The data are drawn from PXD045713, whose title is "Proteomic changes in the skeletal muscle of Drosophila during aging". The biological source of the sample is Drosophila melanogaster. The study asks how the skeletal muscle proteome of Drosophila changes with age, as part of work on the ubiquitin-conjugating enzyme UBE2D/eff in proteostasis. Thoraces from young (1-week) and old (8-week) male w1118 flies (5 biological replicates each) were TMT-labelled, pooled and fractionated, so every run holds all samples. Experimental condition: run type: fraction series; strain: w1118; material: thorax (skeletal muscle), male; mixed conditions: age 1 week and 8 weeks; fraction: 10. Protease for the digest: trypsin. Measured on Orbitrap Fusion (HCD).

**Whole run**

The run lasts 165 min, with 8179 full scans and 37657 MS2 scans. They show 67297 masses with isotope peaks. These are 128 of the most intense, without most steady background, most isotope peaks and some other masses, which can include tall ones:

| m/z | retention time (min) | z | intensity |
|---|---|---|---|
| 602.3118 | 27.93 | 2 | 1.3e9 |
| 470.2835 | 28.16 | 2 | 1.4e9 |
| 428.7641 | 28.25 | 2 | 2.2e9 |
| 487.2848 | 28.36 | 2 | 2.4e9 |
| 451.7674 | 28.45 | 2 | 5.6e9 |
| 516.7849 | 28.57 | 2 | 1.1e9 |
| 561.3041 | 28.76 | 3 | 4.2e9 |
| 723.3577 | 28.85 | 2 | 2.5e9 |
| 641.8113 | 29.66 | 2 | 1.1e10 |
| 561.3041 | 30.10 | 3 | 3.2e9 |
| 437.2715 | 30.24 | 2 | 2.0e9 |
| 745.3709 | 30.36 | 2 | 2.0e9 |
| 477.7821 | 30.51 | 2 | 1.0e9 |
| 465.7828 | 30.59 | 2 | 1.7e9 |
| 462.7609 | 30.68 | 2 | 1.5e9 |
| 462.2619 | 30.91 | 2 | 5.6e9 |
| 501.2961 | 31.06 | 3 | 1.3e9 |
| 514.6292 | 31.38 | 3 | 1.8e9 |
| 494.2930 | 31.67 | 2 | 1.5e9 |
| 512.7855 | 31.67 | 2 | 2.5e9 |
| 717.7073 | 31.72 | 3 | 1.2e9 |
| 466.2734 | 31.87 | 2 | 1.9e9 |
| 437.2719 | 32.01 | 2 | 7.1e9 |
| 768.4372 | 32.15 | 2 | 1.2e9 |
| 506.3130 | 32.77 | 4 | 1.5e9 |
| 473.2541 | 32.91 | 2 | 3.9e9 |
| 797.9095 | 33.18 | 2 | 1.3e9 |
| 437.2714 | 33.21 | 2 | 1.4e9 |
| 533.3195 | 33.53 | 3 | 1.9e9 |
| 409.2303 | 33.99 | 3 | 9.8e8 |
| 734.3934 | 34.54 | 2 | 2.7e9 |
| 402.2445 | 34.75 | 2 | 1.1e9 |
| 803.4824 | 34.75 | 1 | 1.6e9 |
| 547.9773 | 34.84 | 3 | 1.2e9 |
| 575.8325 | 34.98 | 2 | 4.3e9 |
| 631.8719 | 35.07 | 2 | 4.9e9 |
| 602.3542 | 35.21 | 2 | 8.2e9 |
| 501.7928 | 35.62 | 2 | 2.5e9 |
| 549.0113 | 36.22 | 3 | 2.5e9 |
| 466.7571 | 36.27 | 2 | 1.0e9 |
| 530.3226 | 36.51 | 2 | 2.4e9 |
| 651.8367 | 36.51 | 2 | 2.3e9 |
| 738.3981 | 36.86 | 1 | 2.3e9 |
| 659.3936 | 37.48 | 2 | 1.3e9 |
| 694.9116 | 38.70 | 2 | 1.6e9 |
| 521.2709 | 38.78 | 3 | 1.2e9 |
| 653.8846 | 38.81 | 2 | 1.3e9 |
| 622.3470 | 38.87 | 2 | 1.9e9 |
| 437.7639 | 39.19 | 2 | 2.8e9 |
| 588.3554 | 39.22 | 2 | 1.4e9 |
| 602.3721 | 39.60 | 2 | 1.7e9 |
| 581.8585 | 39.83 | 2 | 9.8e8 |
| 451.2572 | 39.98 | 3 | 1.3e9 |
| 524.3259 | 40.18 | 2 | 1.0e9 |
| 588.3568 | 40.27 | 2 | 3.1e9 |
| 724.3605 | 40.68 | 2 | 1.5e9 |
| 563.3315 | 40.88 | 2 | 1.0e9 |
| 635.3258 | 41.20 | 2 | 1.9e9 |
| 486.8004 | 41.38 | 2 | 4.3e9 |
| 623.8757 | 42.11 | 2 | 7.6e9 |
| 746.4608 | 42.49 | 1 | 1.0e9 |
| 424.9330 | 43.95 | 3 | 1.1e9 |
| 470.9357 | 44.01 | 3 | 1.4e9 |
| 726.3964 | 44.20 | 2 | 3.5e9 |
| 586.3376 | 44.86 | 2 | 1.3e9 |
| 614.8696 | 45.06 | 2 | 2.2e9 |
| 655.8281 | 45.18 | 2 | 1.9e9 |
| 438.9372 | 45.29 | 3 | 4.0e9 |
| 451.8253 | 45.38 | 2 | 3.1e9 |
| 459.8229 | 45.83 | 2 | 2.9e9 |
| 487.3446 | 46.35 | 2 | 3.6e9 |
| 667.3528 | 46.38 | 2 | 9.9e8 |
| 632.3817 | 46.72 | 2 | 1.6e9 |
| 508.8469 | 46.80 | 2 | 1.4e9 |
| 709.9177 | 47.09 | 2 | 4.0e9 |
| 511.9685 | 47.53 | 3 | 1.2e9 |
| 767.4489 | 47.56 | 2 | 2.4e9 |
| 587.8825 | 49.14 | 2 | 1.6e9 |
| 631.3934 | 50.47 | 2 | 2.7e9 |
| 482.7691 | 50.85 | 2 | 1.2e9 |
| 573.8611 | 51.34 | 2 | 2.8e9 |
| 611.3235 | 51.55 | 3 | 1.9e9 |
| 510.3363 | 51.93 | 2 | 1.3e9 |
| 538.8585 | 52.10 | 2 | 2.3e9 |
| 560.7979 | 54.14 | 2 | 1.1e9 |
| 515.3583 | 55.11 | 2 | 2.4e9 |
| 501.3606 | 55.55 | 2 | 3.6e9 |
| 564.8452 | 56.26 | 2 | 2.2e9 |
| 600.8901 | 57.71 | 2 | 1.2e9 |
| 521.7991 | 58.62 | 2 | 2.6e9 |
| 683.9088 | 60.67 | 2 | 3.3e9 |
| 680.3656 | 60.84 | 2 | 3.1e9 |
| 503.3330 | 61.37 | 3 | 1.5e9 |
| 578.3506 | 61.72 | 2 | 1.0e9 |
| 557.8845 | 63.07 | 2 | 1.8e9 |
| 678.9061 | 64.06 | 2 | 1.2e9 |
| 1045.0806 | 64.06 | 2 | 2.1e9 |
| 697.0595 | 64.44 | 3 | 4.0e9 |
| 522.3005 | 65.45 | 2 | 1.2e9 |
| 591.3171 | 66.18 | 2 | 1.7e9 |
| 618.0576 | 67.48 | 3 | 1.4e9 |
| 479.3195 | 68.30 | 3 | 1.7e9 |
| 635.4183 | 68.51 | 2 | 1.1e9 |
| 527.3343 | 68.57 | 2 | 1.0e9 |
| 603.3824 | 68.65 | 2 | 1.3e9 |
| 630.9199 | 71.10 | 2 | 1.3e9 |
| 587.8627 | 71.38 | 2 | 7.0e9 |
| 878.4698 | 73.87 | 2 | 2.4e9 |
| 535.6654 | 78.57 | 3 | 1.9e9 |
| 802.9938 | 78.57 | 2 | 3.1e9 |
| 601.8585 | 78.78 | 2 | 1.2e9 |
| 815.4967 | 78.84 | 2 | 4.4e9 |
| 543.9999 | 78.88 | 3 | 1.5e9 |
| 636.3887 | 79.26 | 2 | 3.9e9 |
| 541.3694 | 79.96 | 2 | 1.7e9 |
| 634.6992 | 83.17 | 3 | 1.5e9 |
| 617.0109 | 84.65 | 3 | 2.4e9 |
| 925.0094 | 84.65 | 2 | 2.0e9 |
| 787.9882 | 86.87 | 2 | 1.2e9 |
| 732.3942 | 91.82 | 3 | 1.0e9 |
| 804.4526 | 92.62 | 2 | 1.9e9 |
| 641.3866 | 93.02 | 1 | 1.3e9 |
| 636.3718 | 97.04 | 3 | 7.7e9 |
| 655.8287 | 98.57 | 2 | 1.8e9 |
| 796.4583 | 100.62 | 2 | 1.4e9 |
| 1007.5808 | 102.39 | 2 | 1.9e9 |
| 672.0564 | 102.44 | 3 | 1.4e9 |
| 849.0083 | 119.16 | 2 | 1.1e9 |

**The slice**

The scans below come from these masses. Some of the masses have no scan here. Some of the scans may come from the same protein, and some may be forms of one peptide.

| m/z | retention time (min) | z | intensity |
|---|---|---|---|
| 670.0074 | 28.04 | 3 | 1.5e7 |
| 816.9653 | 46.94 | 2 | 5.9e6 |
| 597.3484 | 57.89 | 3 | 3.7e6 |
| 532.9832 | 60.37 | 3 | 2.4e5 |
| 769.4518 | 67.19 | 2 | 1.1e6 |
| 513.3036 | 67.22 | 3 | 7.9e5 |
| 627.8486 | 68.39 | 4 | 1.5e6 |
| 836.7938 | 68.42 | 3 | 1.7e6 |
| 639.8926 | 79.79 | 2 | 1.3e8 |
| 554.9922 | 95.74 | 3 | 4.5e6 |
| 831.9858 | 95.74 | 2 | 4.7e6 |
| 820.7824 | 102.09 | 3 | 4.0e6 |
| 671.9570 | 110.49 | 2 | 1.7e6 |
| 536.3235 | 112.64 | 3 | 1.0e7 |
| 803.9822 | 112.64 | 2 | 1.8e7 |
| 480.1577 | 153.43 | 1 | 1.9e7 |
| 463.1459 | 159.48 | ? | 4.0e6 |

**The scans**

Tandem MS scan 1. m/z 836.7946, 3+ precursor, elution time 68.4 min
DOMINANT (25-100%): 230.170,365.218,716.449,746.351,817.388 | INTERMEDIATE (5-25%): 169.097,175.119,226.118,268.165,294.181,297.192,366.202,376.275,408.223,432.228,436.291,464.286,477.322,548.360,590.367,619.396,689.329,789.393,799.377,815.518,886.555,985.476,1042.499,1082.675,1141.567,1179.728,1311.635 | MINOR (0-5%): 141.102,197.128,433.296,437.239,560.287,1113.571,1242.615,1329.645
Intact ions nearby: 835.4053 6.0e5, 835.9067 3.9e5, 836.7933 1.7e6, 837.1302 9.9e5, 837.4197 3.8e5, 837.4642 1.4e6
Matched peaks:
716.449 → y5
817.388 → b7
230.170 → tag ion
365.218 → int. PPVA
746.351 → b6
1042.499 → b10
789.393 → a7
376.275 → y1
464.286 → int. PPVAV
477.322 → y2
548.360 → y3
689.329 → b5
226.118 → int. GAP
1179.728 → y10
268.165 → int. PVA
294.181 → int. PPV
815.518 → y6
886.555 → y7
432.228 → b2
1082.675 → y9
1141.567 → b11
590.367 → y10^2
985.476 → b9
619.396 → y4
1311.635 → b13-H2O
169.097 → int. AP
799.377 → b7-H2O
1329.645 → b13
1242.615 → b12
141.102 → int. AP-CO
197.128 → int. PV
560.287 → b4
1113.571 → a11
Assignment: [TMT6plex]-SDAGEGAPAGVTSPPVAVPAATK[TMT6plex]
Chance of being right: 99%
Source protein: SD01170p (Fbl6, Q961T2)

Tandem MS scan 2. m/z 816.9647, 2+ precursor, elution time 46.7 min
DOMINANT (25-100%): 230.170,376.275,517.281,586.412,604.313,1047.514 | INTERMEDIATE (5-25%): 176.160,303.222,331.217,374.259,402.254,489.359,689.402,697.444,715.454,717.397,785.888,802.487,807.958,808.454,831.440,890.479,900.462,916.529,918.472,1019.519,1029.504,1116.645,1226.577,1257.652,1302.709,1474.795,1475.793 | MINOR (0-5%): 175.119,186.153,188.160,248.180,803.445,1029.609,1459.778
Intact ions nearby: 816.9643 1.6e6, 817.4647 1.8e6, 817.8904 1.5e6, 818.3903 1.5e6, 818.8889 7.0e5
Matched peaks:
586.412 → y3
230.170 → tag ion
517.281 → b3
376.275 → y1
1047.514 → b8
604.313 → b4
831.440 → b6
918.472 → b7
331.217 → b1
1116.645 → y8
717.397 → b5
916.529 → y6
802.487 → y5
1019.519 → a8
689.402 → a5
808.454 → precursor-NH3^2
1029.504 → b8-H2O
402.254 → b2
303.222 → a1
807.958 → precursor-H2O^2
715.454 → y4
900.462 → b7-H2O
489.359 → y2
890.479 → a7
1257.652 → b10
374.259 → a2
1302.709 → y10
697.444 → y4-H2O
803.445 → a6
1029.609 → y7
Assignment: [TMT6plex]-TADSLNSEPLK[TMT6plex]
Chance of being right: 99%
Source protein: Guanine nucleotide exchange factor MSS4 homolog (strat, Q9VLP3)

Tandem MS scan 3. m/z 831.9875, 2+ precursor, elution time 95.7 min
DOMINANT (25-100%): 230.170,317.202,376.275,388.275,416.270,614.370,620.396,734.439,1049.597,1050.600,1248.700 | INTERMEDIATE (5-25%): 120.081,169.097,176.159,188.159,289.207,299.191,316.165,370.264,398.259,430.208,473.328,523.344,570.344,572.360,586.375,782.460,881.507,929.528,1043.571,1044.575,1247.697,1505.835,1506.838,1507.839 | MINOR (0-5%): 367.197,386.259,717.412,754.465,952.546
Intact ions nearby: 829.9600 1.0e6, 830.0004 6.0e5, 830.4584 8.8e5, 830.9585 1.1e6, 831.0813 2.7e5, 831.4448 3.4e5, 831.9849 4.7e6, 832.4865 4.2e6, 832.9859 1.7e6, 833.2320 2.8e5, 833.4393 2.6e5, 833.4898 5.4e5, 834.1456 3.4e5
Matched peaks:
317.202 → b1
620.396 → y3
230.170 → tag ion
416.270 → b2
388.275 → a2
376.275 → y1
1050.600 → y7 iso1
1049.597 → y7
1248.700 → y9 iso1
734.439 → y4
614.370 → b4
1247.697 → y9
289.207 → a1
430.208 → int. PAFN
1044.575 → b8 iso1
1043.571 → b8
881.507 → y5
398.259 → b2-H2O
782.460 → b6
586.375 → a4
523.344 → y2
169.097 → int. PA
929.528 → b7
120.081 → immonium F
316.165 → int. PAF
367.197 → int. PTPA
754.465 → a6
717.412 → y4-NH3
952.546 → y6
Assignment: [TMT6plex]-SVPTPAFNPFK[TMT6plex]
Chance of being right: 99%
Source protein: Serine-arginine repetitive matrix 2/3/4, isoform F (Srrm234, A8JNI2)

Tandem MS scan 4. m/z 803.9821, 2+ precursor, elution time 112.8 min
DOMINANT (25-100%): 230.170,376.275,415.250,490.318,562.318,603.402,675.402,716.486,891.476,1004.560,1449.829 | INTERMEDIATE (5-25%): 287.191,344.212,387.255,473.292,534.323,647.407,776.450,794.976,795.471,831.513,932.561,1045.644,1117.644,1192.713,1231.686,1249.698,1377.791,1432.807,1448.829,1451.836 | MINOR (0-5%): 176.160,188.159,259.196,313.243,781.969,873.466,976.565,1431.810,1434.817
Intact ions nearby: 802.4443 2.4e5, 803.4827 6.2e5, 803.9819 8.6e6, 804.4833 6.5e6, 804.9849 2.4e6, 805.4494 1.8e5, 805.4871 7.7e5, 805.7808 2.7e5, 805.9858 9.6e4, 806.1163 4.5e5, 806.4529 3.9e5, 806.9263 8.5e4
Matched peaks:
891.476 → b7
230.170 → tag ion
562.318 → b4
716.486 → y4
490.318 → y2
415.250 → b3
376.275 → y1
675.402 → b5
1004.560 → b8
603.402 → y3
932.561 → y6
1117.644 → b9
387.255 → a3
534.323 → a4
831.513 → y5
776.450 → b6
1045.644 → y7
1231.686 → b10
344.212 → b2
795.471 → precursor-NH3^2
647.407 → a5
287.191 → b1
1192.713 → y8
794.976 → precursor-H2O^2
473.292 → y2-NH3
873.466 → b7-H2O
976.565 → a8
259.196 → a1
Assignment: [TMT6plex]-GGAFLTDILNK[TMT6plex]
Chance of being right: 99%
Source protein: GH19849p (Dmel\CG6656, Q9VD68)

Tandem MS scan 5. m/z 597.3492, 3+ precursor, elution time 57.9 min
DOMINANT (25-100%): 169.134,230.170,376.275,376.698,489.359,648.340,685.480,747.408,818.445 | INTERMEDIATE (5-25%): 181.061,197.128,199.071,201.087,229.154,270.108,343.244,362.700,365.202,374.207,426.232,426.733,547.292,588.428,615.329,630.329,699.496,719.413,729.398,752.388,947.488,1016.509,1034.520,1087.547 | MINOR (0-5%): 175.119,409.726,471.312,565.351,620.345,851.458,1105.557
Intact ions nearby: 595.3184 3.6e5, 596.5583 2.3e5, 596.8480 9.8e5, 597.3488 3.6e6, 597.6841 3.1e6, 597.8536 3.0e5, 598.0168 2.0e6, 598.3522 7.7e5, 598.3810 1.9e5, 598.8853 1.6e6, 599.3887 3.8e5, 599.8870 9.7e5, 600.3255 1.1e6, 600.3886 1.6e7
Matched peaks:
685.480 → y4
489.359 → y2
747.408 → b5
648.340 → b4
376.275 → y1
818.445 → b6
230.170 → tag ion
169.134 → int. PV-CO
588.428 → y3
630.329 → b4-H2O
547.292 → b3
1016.509 → b8-H2O
947.488 → b7
197.128 → int. PV
1034.520 → b8
719.413 → a5
343.244 → y4^2
729.398 → b5-H2O
201.087 → int. AE
1087.547 → b9-H2O
620.345 → a4
1105.557 → b9
Assignment: [TMT6plex]-STETVAESAPVLK[TMT6plex]
Chance of being right: 99%
Source protein: Protein bangles and beads (bnb, P29746)

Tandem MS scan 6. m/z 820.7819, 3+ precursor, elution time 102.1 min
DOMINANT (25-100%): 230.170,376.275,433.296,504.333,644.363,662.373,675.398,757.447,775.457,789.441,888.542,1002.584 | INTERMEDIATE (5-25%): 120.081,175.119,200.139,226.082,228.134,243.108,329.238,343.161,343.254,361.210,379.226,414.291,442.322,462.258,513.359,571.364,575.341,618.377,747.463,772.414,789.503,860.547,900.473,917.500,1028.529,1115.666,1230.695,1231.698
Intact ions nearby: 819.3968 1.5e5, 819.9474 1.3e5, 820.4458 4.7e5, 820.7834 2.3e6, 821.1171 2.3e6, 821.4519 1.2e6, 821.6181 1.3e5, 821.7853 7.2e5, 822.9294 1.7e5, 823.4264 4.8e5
Matched peaks:
775.457 → b5
230.170 → tag ion
662.373 → b4
433.296 → y2
888.542 → b6
376.275 → y1
789.441 → y6
504.333 → y3
1002.584 → b7
675.398 → y5
757.447 → b5-H2O
644.363 → b4-H2O
575.341 → b3
228.134 → int. IN
618.377 → y4
462.258 → b2
1231.698 → b9 iso1
1230.695 → b9
772.414 → y6-NH3
900.473 → y7-NH3
917.500 → y7
747.463 → a5
361.210 → b1
243.108 → int. NQ
200.139 → int. IN-CO
1115.666 → b8
343.161 → int. NLD
1028.529 → y8-NH3
860.547 → a6
Assignment: [TMT6plex]-MTLSLINLDANQQNGNAGK[TMT6plex]
Chance of being right: 99%
Source protein: RIC3 acetylcholine receptor chaperone, isoform C (RIC-3, Q9W2N4)

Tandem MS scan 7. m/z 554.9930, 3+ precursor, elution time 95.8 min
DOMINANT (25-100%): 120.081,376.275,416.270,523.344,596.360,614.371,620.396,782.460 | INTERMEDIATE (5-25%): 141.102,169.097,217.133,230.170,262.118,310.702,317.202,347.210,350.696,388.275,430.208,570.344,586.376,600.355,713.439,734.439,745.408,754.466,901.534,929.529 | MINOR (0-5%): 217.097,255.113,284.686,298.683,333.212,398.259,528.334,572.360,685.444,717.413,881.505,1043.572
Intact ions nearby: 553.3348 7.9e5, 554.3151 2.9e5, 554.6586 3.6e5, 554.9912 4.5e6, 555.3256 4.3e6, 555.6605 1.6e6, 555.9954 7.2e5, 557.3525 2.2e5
Same neutral mass as scan 3, in a different charge state and at about the same time. Recurring here: that scan's b6, b7, b8, y1, y2, y3, y4 and y5.
Matched peaks:
620.396 → y3
614.371 → b4
416.270 → b2
782.460 → b6
376.275 → y1
523.344 → y2
120.081 → immonium F
596.360 → b4-H2O
310.702 → y3^2
230.170 → tag ion
754.466 → a6
317.202 → b1
734.439 → y4
169.097 → int. PA
388.275 → a2
586.376 → a4
929.529 → b7
141.102 → int. PA-CO
901.534 → a7
430.208 → int. PAFN
262.118 → int. FN
1043.572 → b8
717.413 → y4-NH3
398.259 → b2-H2O
881.505 → y5
Assignment: [TMT6plex]-SVPTPAFNPFK[TMT6plex]
Chance of being right: 99%
Source protein: Serine-arginine repetitive matrix 2/3/4, isoform F (Srrm234, A8JNI2)

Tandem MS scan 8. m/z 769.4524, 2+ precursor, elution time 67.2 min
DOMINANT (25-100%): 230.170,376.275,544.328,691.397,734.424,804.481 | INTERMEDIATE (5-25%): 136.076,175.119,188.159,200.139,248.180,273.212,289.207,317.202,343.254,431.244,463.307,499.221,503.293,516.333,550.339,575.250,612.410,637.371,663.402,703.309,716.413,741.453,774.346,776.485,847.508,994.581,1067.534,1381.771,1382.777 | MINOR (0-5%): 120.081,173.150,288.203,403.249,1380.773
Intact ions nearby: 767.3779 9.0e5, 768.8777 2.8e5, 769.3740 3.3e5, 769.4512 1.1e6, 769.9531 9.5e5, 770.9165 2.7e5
Matched peaks:
734.424 → y5
230.170 → tag ion
691.397 → b4
544.328 → b3
376.275 → y1
804.481 → b5
516.333 → a3
431.244 → b2
663.402 → a4
847.508 → y6
317.202 → b1
463.307 → y2
776.485 → a5
994.581 → y7
550.339 → y3
637.371 → y4
289.207 → a1
716.413 → y5-H2O
120.081 → immonium F
403.249 → a2
Assignment: [TMT6plex]-SNLFIPSSSK[TMT6plex]
Chance of being right: 99%
Source protein: Centaurin-gamma-1A (CenG1A, Q9NGC3)

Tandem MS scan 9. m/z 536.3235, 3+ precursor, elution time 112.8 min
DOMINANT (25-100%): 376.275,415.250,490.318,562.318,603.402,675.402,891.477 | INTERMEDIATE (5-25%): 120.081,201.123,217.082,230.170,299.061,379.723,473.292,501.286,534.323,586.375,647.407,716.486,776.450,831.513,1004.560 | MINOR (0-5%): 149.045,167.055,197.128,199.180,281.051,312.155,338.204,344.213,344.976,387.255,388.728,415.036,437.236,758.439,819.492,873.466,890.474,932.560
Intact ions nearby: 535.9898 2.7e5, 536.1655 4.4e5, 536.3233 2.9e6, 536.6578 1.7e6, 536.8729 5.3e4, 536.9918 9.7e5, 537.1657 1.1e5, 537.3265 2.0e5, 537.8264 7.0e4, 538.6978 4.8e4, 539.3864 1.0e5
The same neutral mass as scan 4, in a different charge state and at about the same time. Recurring here: scan 4's b7, b8, y1, y2, y3, y4, y5 and y6.
Matched peaks:
891.477 → b7
562.318 → b4
490.318 → y2
603.402 → y3
675.402 → b5
376.275 → y1
415.250 → b3
230.170 → tag ion
534.323 → a4
473.292 → y2-NH3
776.450 → b6
716.486 → y4
831.513 → y5
1004.560 → b8
217.082 → int. TD
586.375 → y3-NH3
120.081 → immonium F
647.407 → a5
387.255 → a3
873.466 → b7-H2O
758.439 → b6-H2O
344.213 → b2
932.560 → y6
Assignment: [TMT6plex]-GGAFLTDILNK[TMT6plex]
Chance of being right: 99%
Source protein: GH19849p (Dmel\CG6656, Q9VD68)

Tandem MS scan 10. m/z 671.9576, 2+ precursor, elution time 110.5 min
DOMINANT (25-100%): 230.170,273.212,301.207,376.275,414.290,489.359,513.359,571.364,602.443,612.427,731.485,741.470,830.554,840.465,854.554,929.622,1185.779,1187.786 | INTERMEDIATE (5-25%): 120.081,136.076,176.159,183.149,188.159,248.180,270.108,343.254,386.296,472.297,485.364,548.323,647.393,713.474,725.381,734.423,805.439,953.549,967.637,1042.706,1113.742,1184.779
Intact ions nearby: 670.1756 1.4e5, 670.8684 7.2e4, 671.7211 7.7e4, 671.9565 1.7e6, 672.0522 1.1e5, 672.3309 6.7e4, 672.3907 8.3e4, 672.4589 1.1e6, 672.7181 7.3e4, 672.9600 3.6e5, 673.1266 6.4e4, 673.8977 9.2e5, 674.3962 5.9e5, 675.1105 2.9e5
Matched peaks:
376.275 → y1
230.170 → tag ion
414.290 → b2
513.359 → b3
741.470 → b5
301.207 → b1
830.554 → y5
854.554 → b6
731.485 → y4
612.427 → b4
602.443 → y3
489.359 → y2
929.622 → y6
273.212 → a1
1042.706 → y7
967.637 → b7
386.296 → a2
485.364 → a3
713.474 → y4-H2O
Assignment: [TMT6plex]-ALVVELIK[TMT6plex]
Chance of being right: 99%
Source protein: Phospholipid-transporting ATPase (ATP8B, Q9VGD4)

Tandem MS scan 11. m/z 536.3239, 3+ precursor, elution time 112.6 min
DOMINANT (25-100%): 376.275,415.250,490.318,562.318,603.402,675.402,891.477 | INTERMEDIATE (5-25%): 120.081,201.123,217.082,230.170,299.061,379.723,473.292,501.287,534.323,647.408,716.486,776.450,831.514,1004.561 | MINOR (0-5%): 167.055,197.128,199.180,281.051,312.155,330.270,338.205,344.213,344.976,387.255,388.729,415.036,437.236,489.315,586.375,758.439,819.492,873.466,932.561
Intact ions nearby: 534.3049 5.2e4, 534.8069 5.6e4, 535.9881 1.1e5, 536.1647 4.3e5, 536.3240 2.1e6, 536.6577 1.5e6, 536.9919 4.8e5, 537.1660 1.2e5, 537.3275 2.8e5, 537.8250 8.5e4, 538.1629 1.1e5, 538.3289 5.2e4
Same neutral mass as scan 4, in a different charge state and at about the same time. Recurring here: scan 4's b7, b8, y1, y2, y3, y4, y5 and y6.
Matched peaks:
891.477 → b7
562.318 → b4
490.318 → y2
603.402 → y3
675.402 → b5
415.250 → b3
376.275 → y1
230.170 → tag ion
534.323 → a4
473.292 → y2-NH3
716.486 → y4
776.450 → b6
217.082 → int. TD
831.514 → y5
647.408 → a5
120.081 → immonium F
1004.561 → b8
387.255 → a3
873.466 → b7-H2O
586.375 → y3-NH3
758.439 → b6-H2O
344.213 → b2
932.561 → y6
Assignment: [TMT6plex]-GGAFLTDILNK[TMT6plex]
Chance of being right: 99%
Source protein: GH19849p (Dmel\CG6656, Q9VD68)

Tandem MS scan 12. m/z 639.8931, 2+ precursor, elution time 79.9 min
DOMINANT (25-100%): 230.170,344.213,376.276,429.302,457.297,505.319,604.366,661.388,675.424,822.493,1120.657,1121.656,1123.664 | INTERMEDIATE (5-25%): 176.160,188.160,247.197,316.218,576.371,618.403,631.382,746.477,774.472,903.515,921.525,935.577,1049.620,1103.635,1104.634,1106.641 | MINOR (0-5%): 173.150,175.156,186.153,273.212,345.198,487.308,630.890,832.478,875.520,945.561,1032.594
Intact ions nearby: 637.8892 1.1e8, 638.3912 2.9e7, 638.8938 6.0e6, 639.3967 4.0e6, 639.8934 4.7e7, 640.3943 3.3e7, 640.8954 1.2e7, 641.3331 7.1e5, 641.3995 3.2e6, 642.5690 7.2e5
Matched peaks:
230.170 → tag ion
344.213 → b1
675.424 → y4
457.297 → b2
822.493 → y5
376.276 → y1
604.366 → b3
429.302 → a2
661.388 → b4
505.319 → y2
935.577 → y6
774.472 → b5
903.515 → b6
631.382 → precursor-NH3^2
316.218 → a1
618.403 → y3
746.477 → a5
576.371 → a3
630.890 → precursor-H2O^2
875.520 → a6
487.308 → y2-H2O
Assignment: [TMT6plex]-NLFGLEK[TMT6plex]
Chance of being right: 99%
Source protein: Phosphotransferase (Hex-C, Q9GTU5)

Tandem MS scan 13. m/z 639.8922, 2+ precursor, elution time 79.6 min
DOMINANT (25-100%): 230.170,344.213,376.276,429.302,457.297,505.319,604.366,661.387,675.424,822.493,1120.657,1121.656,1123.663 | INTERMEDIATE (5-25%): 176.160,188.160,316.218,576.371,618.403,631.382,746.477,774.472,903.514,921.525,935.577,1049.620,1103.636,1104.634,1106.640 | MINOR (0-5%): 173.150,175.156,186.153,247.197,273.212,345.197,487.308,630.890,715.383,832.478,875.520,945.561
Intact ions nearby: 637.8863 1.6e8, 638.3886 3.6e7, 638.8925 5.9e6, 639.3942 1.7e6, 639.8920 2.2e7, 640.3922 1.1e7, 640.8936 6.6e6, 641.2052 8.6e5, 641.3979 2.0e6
The same precursor as scan 12 and at about the same time. Shared peaks include scan 12's b5, b6, y1, y2, y3, y4, y5 and y6.
Matched peaks:
230.170 → tag ion
344.213 → b1
457.297 → b2
675.424 → y4
822.493 → y5
376.276 → y1
604.366 → b3
429.302 → a2
661.387 → b4
505.319 → y2
935.577 → y6
774.472 → b5
903.514 → b6
631.382 → precursor-NH3^2
316.218 → a1
618.403 → y3
746.477 → a5
576.371 → a3
630.890 → precursor-H2O^2
875.520 → a6
487.308 → y2-H2O
Assignment: [TMT6plex]-NLFGLEK[TMT6plex]
Chance of being right: 99%
Source protein: Phosphotransferase (Hex-C, Q9GTU5)

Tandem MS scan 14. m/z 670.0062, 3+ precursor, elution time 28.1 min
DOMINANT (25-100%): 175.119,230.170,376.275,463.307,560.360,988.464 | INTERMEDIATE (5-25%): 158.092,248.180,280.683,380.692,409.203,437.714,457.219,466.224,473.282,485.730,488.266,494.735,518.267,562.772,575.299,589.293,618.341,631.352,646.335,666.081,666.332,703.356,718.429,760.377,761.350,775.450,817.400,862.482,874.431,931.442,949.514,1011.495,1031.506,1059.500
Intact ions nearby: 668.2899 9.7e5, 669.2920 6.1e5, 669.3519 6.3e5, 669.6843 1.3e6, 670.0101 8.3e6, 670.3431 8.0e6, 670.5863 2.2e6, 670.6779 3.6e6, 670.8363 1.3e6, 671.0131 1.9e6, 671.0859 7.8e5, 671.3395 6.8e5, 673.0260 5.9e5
Matched peaks:
560.360 → y3
230.170 → tag ion
463.307 → y2
376.275 → y1
988.464 → b11
646.335 → b5
775.450 → y6
703.356 → b6
280.683 → y3^2
760.377 → b7
575.299 → b4
817.400 → b8
1059.500 → b12
862.482 → y7
931.442 → b10
718.429 → y5
488.266 → b3
1031.506 → a12
949.514 → y8
618.341 → a5
Assignment: [TMT6plex]-GSNSAGGGGGGASSGGTPSK[TMT6plex]
Chance of being right: 99%
Source protein: Stac-like, isoform X (Stacl, A0A6M3QAK8)

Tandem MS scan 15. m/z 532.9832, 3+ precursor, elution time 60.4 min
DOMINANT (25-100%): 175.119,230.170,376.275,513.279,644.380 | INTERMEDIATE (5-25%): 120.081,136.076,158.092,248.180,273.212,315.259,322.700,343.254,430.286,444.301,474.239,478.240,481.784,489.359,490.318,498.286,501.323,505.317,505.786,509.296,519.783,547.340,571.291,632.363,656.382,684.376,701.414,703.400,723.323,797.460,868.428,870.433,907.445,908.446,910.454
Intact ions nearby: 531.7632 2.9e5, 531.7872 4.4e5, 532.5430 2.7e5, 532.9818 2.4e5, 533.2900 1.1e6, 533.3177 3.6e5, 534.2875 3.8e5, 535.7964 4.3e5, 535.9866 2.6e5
Matched peaks:
230.170 → tag ion
376.275 → y1
684.376 → b4
505.317 → y8-NH3^2
797.460 → b5
547.340 → y3
322.700 → y4^2
490.318 → y2
474.239 → b2
701.414 → y5
656.382 → a4
571.291 → b3
Assignment: [TMT6plex]-DEPIIVGPGNK[TMT6plex]
Chance of being right: 99%
Source protein: Serine/threonine-protein kinase PITSLRE (Pitslre, Q9VPC0)

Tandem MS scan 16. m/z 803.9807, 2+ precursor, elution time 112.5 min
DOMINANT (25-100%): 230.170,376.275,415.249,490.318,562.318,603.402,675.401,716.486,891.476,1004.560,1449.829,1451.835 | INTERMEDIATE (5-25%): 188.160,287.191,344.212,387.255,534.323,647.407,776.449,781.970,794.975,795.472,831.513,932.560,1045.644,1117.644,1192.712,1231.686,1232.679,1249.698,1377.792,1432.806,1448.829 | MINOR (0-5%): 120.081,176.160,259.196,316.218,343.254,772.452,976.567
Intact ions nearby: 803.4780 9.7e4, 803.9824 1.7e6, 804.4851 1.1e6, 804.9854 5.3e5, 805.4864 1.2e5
The same neutral mass as scan 9, at another charge and at about the same time. Recurring here: scan 9's b7, b8, y1, y2, y3, y4, y5 and y6.
Matched peaks:
891.476 → b7
230.170 → tag ion
562.318 → b4
376.275 → y1
716.486 → y4
490.318 → y2
415.249 → b3
675.401 → b5
603.402 → y3
1004.560 → b8
932.560 → y6
1117.644 → b9
534.323 → a4
387.255 → a3
831.513 → y5
776.449 → b6
344.212 → b2
1045.644 → y7
287.191 → b1
1232.679 → b10 iso1
795.472 → precursor-NH3^2
647.407 → a5
1231.686 → b10
794.975 → precursor-H2O^2
1192.712 → y8
976.567 → a8
316.218 → a2
259.196 → a1
120.081 → immonium F
Assignment: [TMT6plex]-GGAFLTDILNK[TMT6plex]
Chance of being right: 99%
Source protein: GH19849p (Dmel\CG6656, Q9VD68)

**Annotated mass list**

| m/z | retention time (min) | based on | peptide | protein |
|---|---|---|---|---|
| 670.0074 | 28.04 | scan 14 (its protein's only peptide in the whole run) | [TMT6plex]-GSNSAGGGGGGASSGGTPSK[TMT6plex] | Stacl (rests on one peptide) |
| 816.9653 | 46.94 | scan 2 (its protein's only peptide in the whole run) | [TMT6plex]-TADSLNSEPLK[TMT6plex] | strat (rests on one peptide) |
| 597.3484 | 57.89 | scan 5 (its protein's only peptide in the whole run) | [TMT6plex]-STETVAESAPVLK[TMT6plex] | bnb (rests on one peptide) |
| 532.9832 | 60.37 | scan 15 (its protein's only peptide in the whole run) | [TMT6plex]-DEPIIVGPGNK[TMT6plex] | Pitslre (rests on one peptide) |
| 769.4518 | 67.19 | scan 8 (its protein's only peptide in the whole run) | [TMT6plex]-SNLFIPSSSK[TMT6plex] | CenG1A (rests on one peptide) |
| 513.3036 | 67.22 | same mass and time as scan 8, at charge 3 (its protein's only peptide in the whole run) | [TMT6plex]-SNLFIPSSSK[TMT6plex] | CenG1A (rests on one peptide) |
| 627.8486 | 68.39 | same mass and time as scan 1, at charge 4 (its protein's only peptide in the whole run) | [TMT6plex]-SDAGEGAPAGVTSPPVAVPAATK[TMT6plex] | Fbl6 (rests on one peptide) |
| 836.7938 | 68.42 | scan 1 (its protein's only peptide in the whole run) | [TMT6plex]-SDAGEGAPAGVTSPPVAVPAATK[TMT6plex] | Fbl6 (rests on one peptide) |
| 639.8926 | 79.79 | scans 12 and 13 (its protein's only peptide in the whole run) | [TMT6plex]-NLFGLEK[TMT6plex] | Hex-C (rests on one peptide) |
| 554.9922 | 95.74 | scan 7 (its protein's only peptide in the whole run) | [TMT6plex]-SVPTPAFNPFK[TMT6plex] | Srrm234 (rests on one peptide) |
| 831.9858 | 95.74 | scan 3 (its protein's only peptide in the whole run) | [TMT6plex]-SVPTPAFNPFK[TMT6plex] | Srrm234 (rests on one peptide) |
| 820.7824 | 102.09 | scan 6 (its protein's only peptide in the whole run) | [TMT6plex]-MTLSLINLDANQQNGNAGK[TMT6plex] | RIC-3 (rests on one peptide) |
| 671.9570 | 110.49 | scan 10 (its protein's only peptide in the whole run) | [TMT6plex]-ALVVELIK[TMT6plex] | ATP8B (rests on one peptide) |
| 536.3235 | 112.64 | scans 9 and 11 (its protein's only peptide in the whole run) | [TMT6plex]-GGAFLTDILNK[TMT6plex] | GH19849p (Q9VD68) (rests on one peptide) |
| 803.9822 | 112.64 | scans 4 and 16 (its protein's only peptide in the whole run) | [TMT6plex]-GGAFLTDILNK[TMT6plex] | GH19849p (Q9VD68) (rests on one peptide) |
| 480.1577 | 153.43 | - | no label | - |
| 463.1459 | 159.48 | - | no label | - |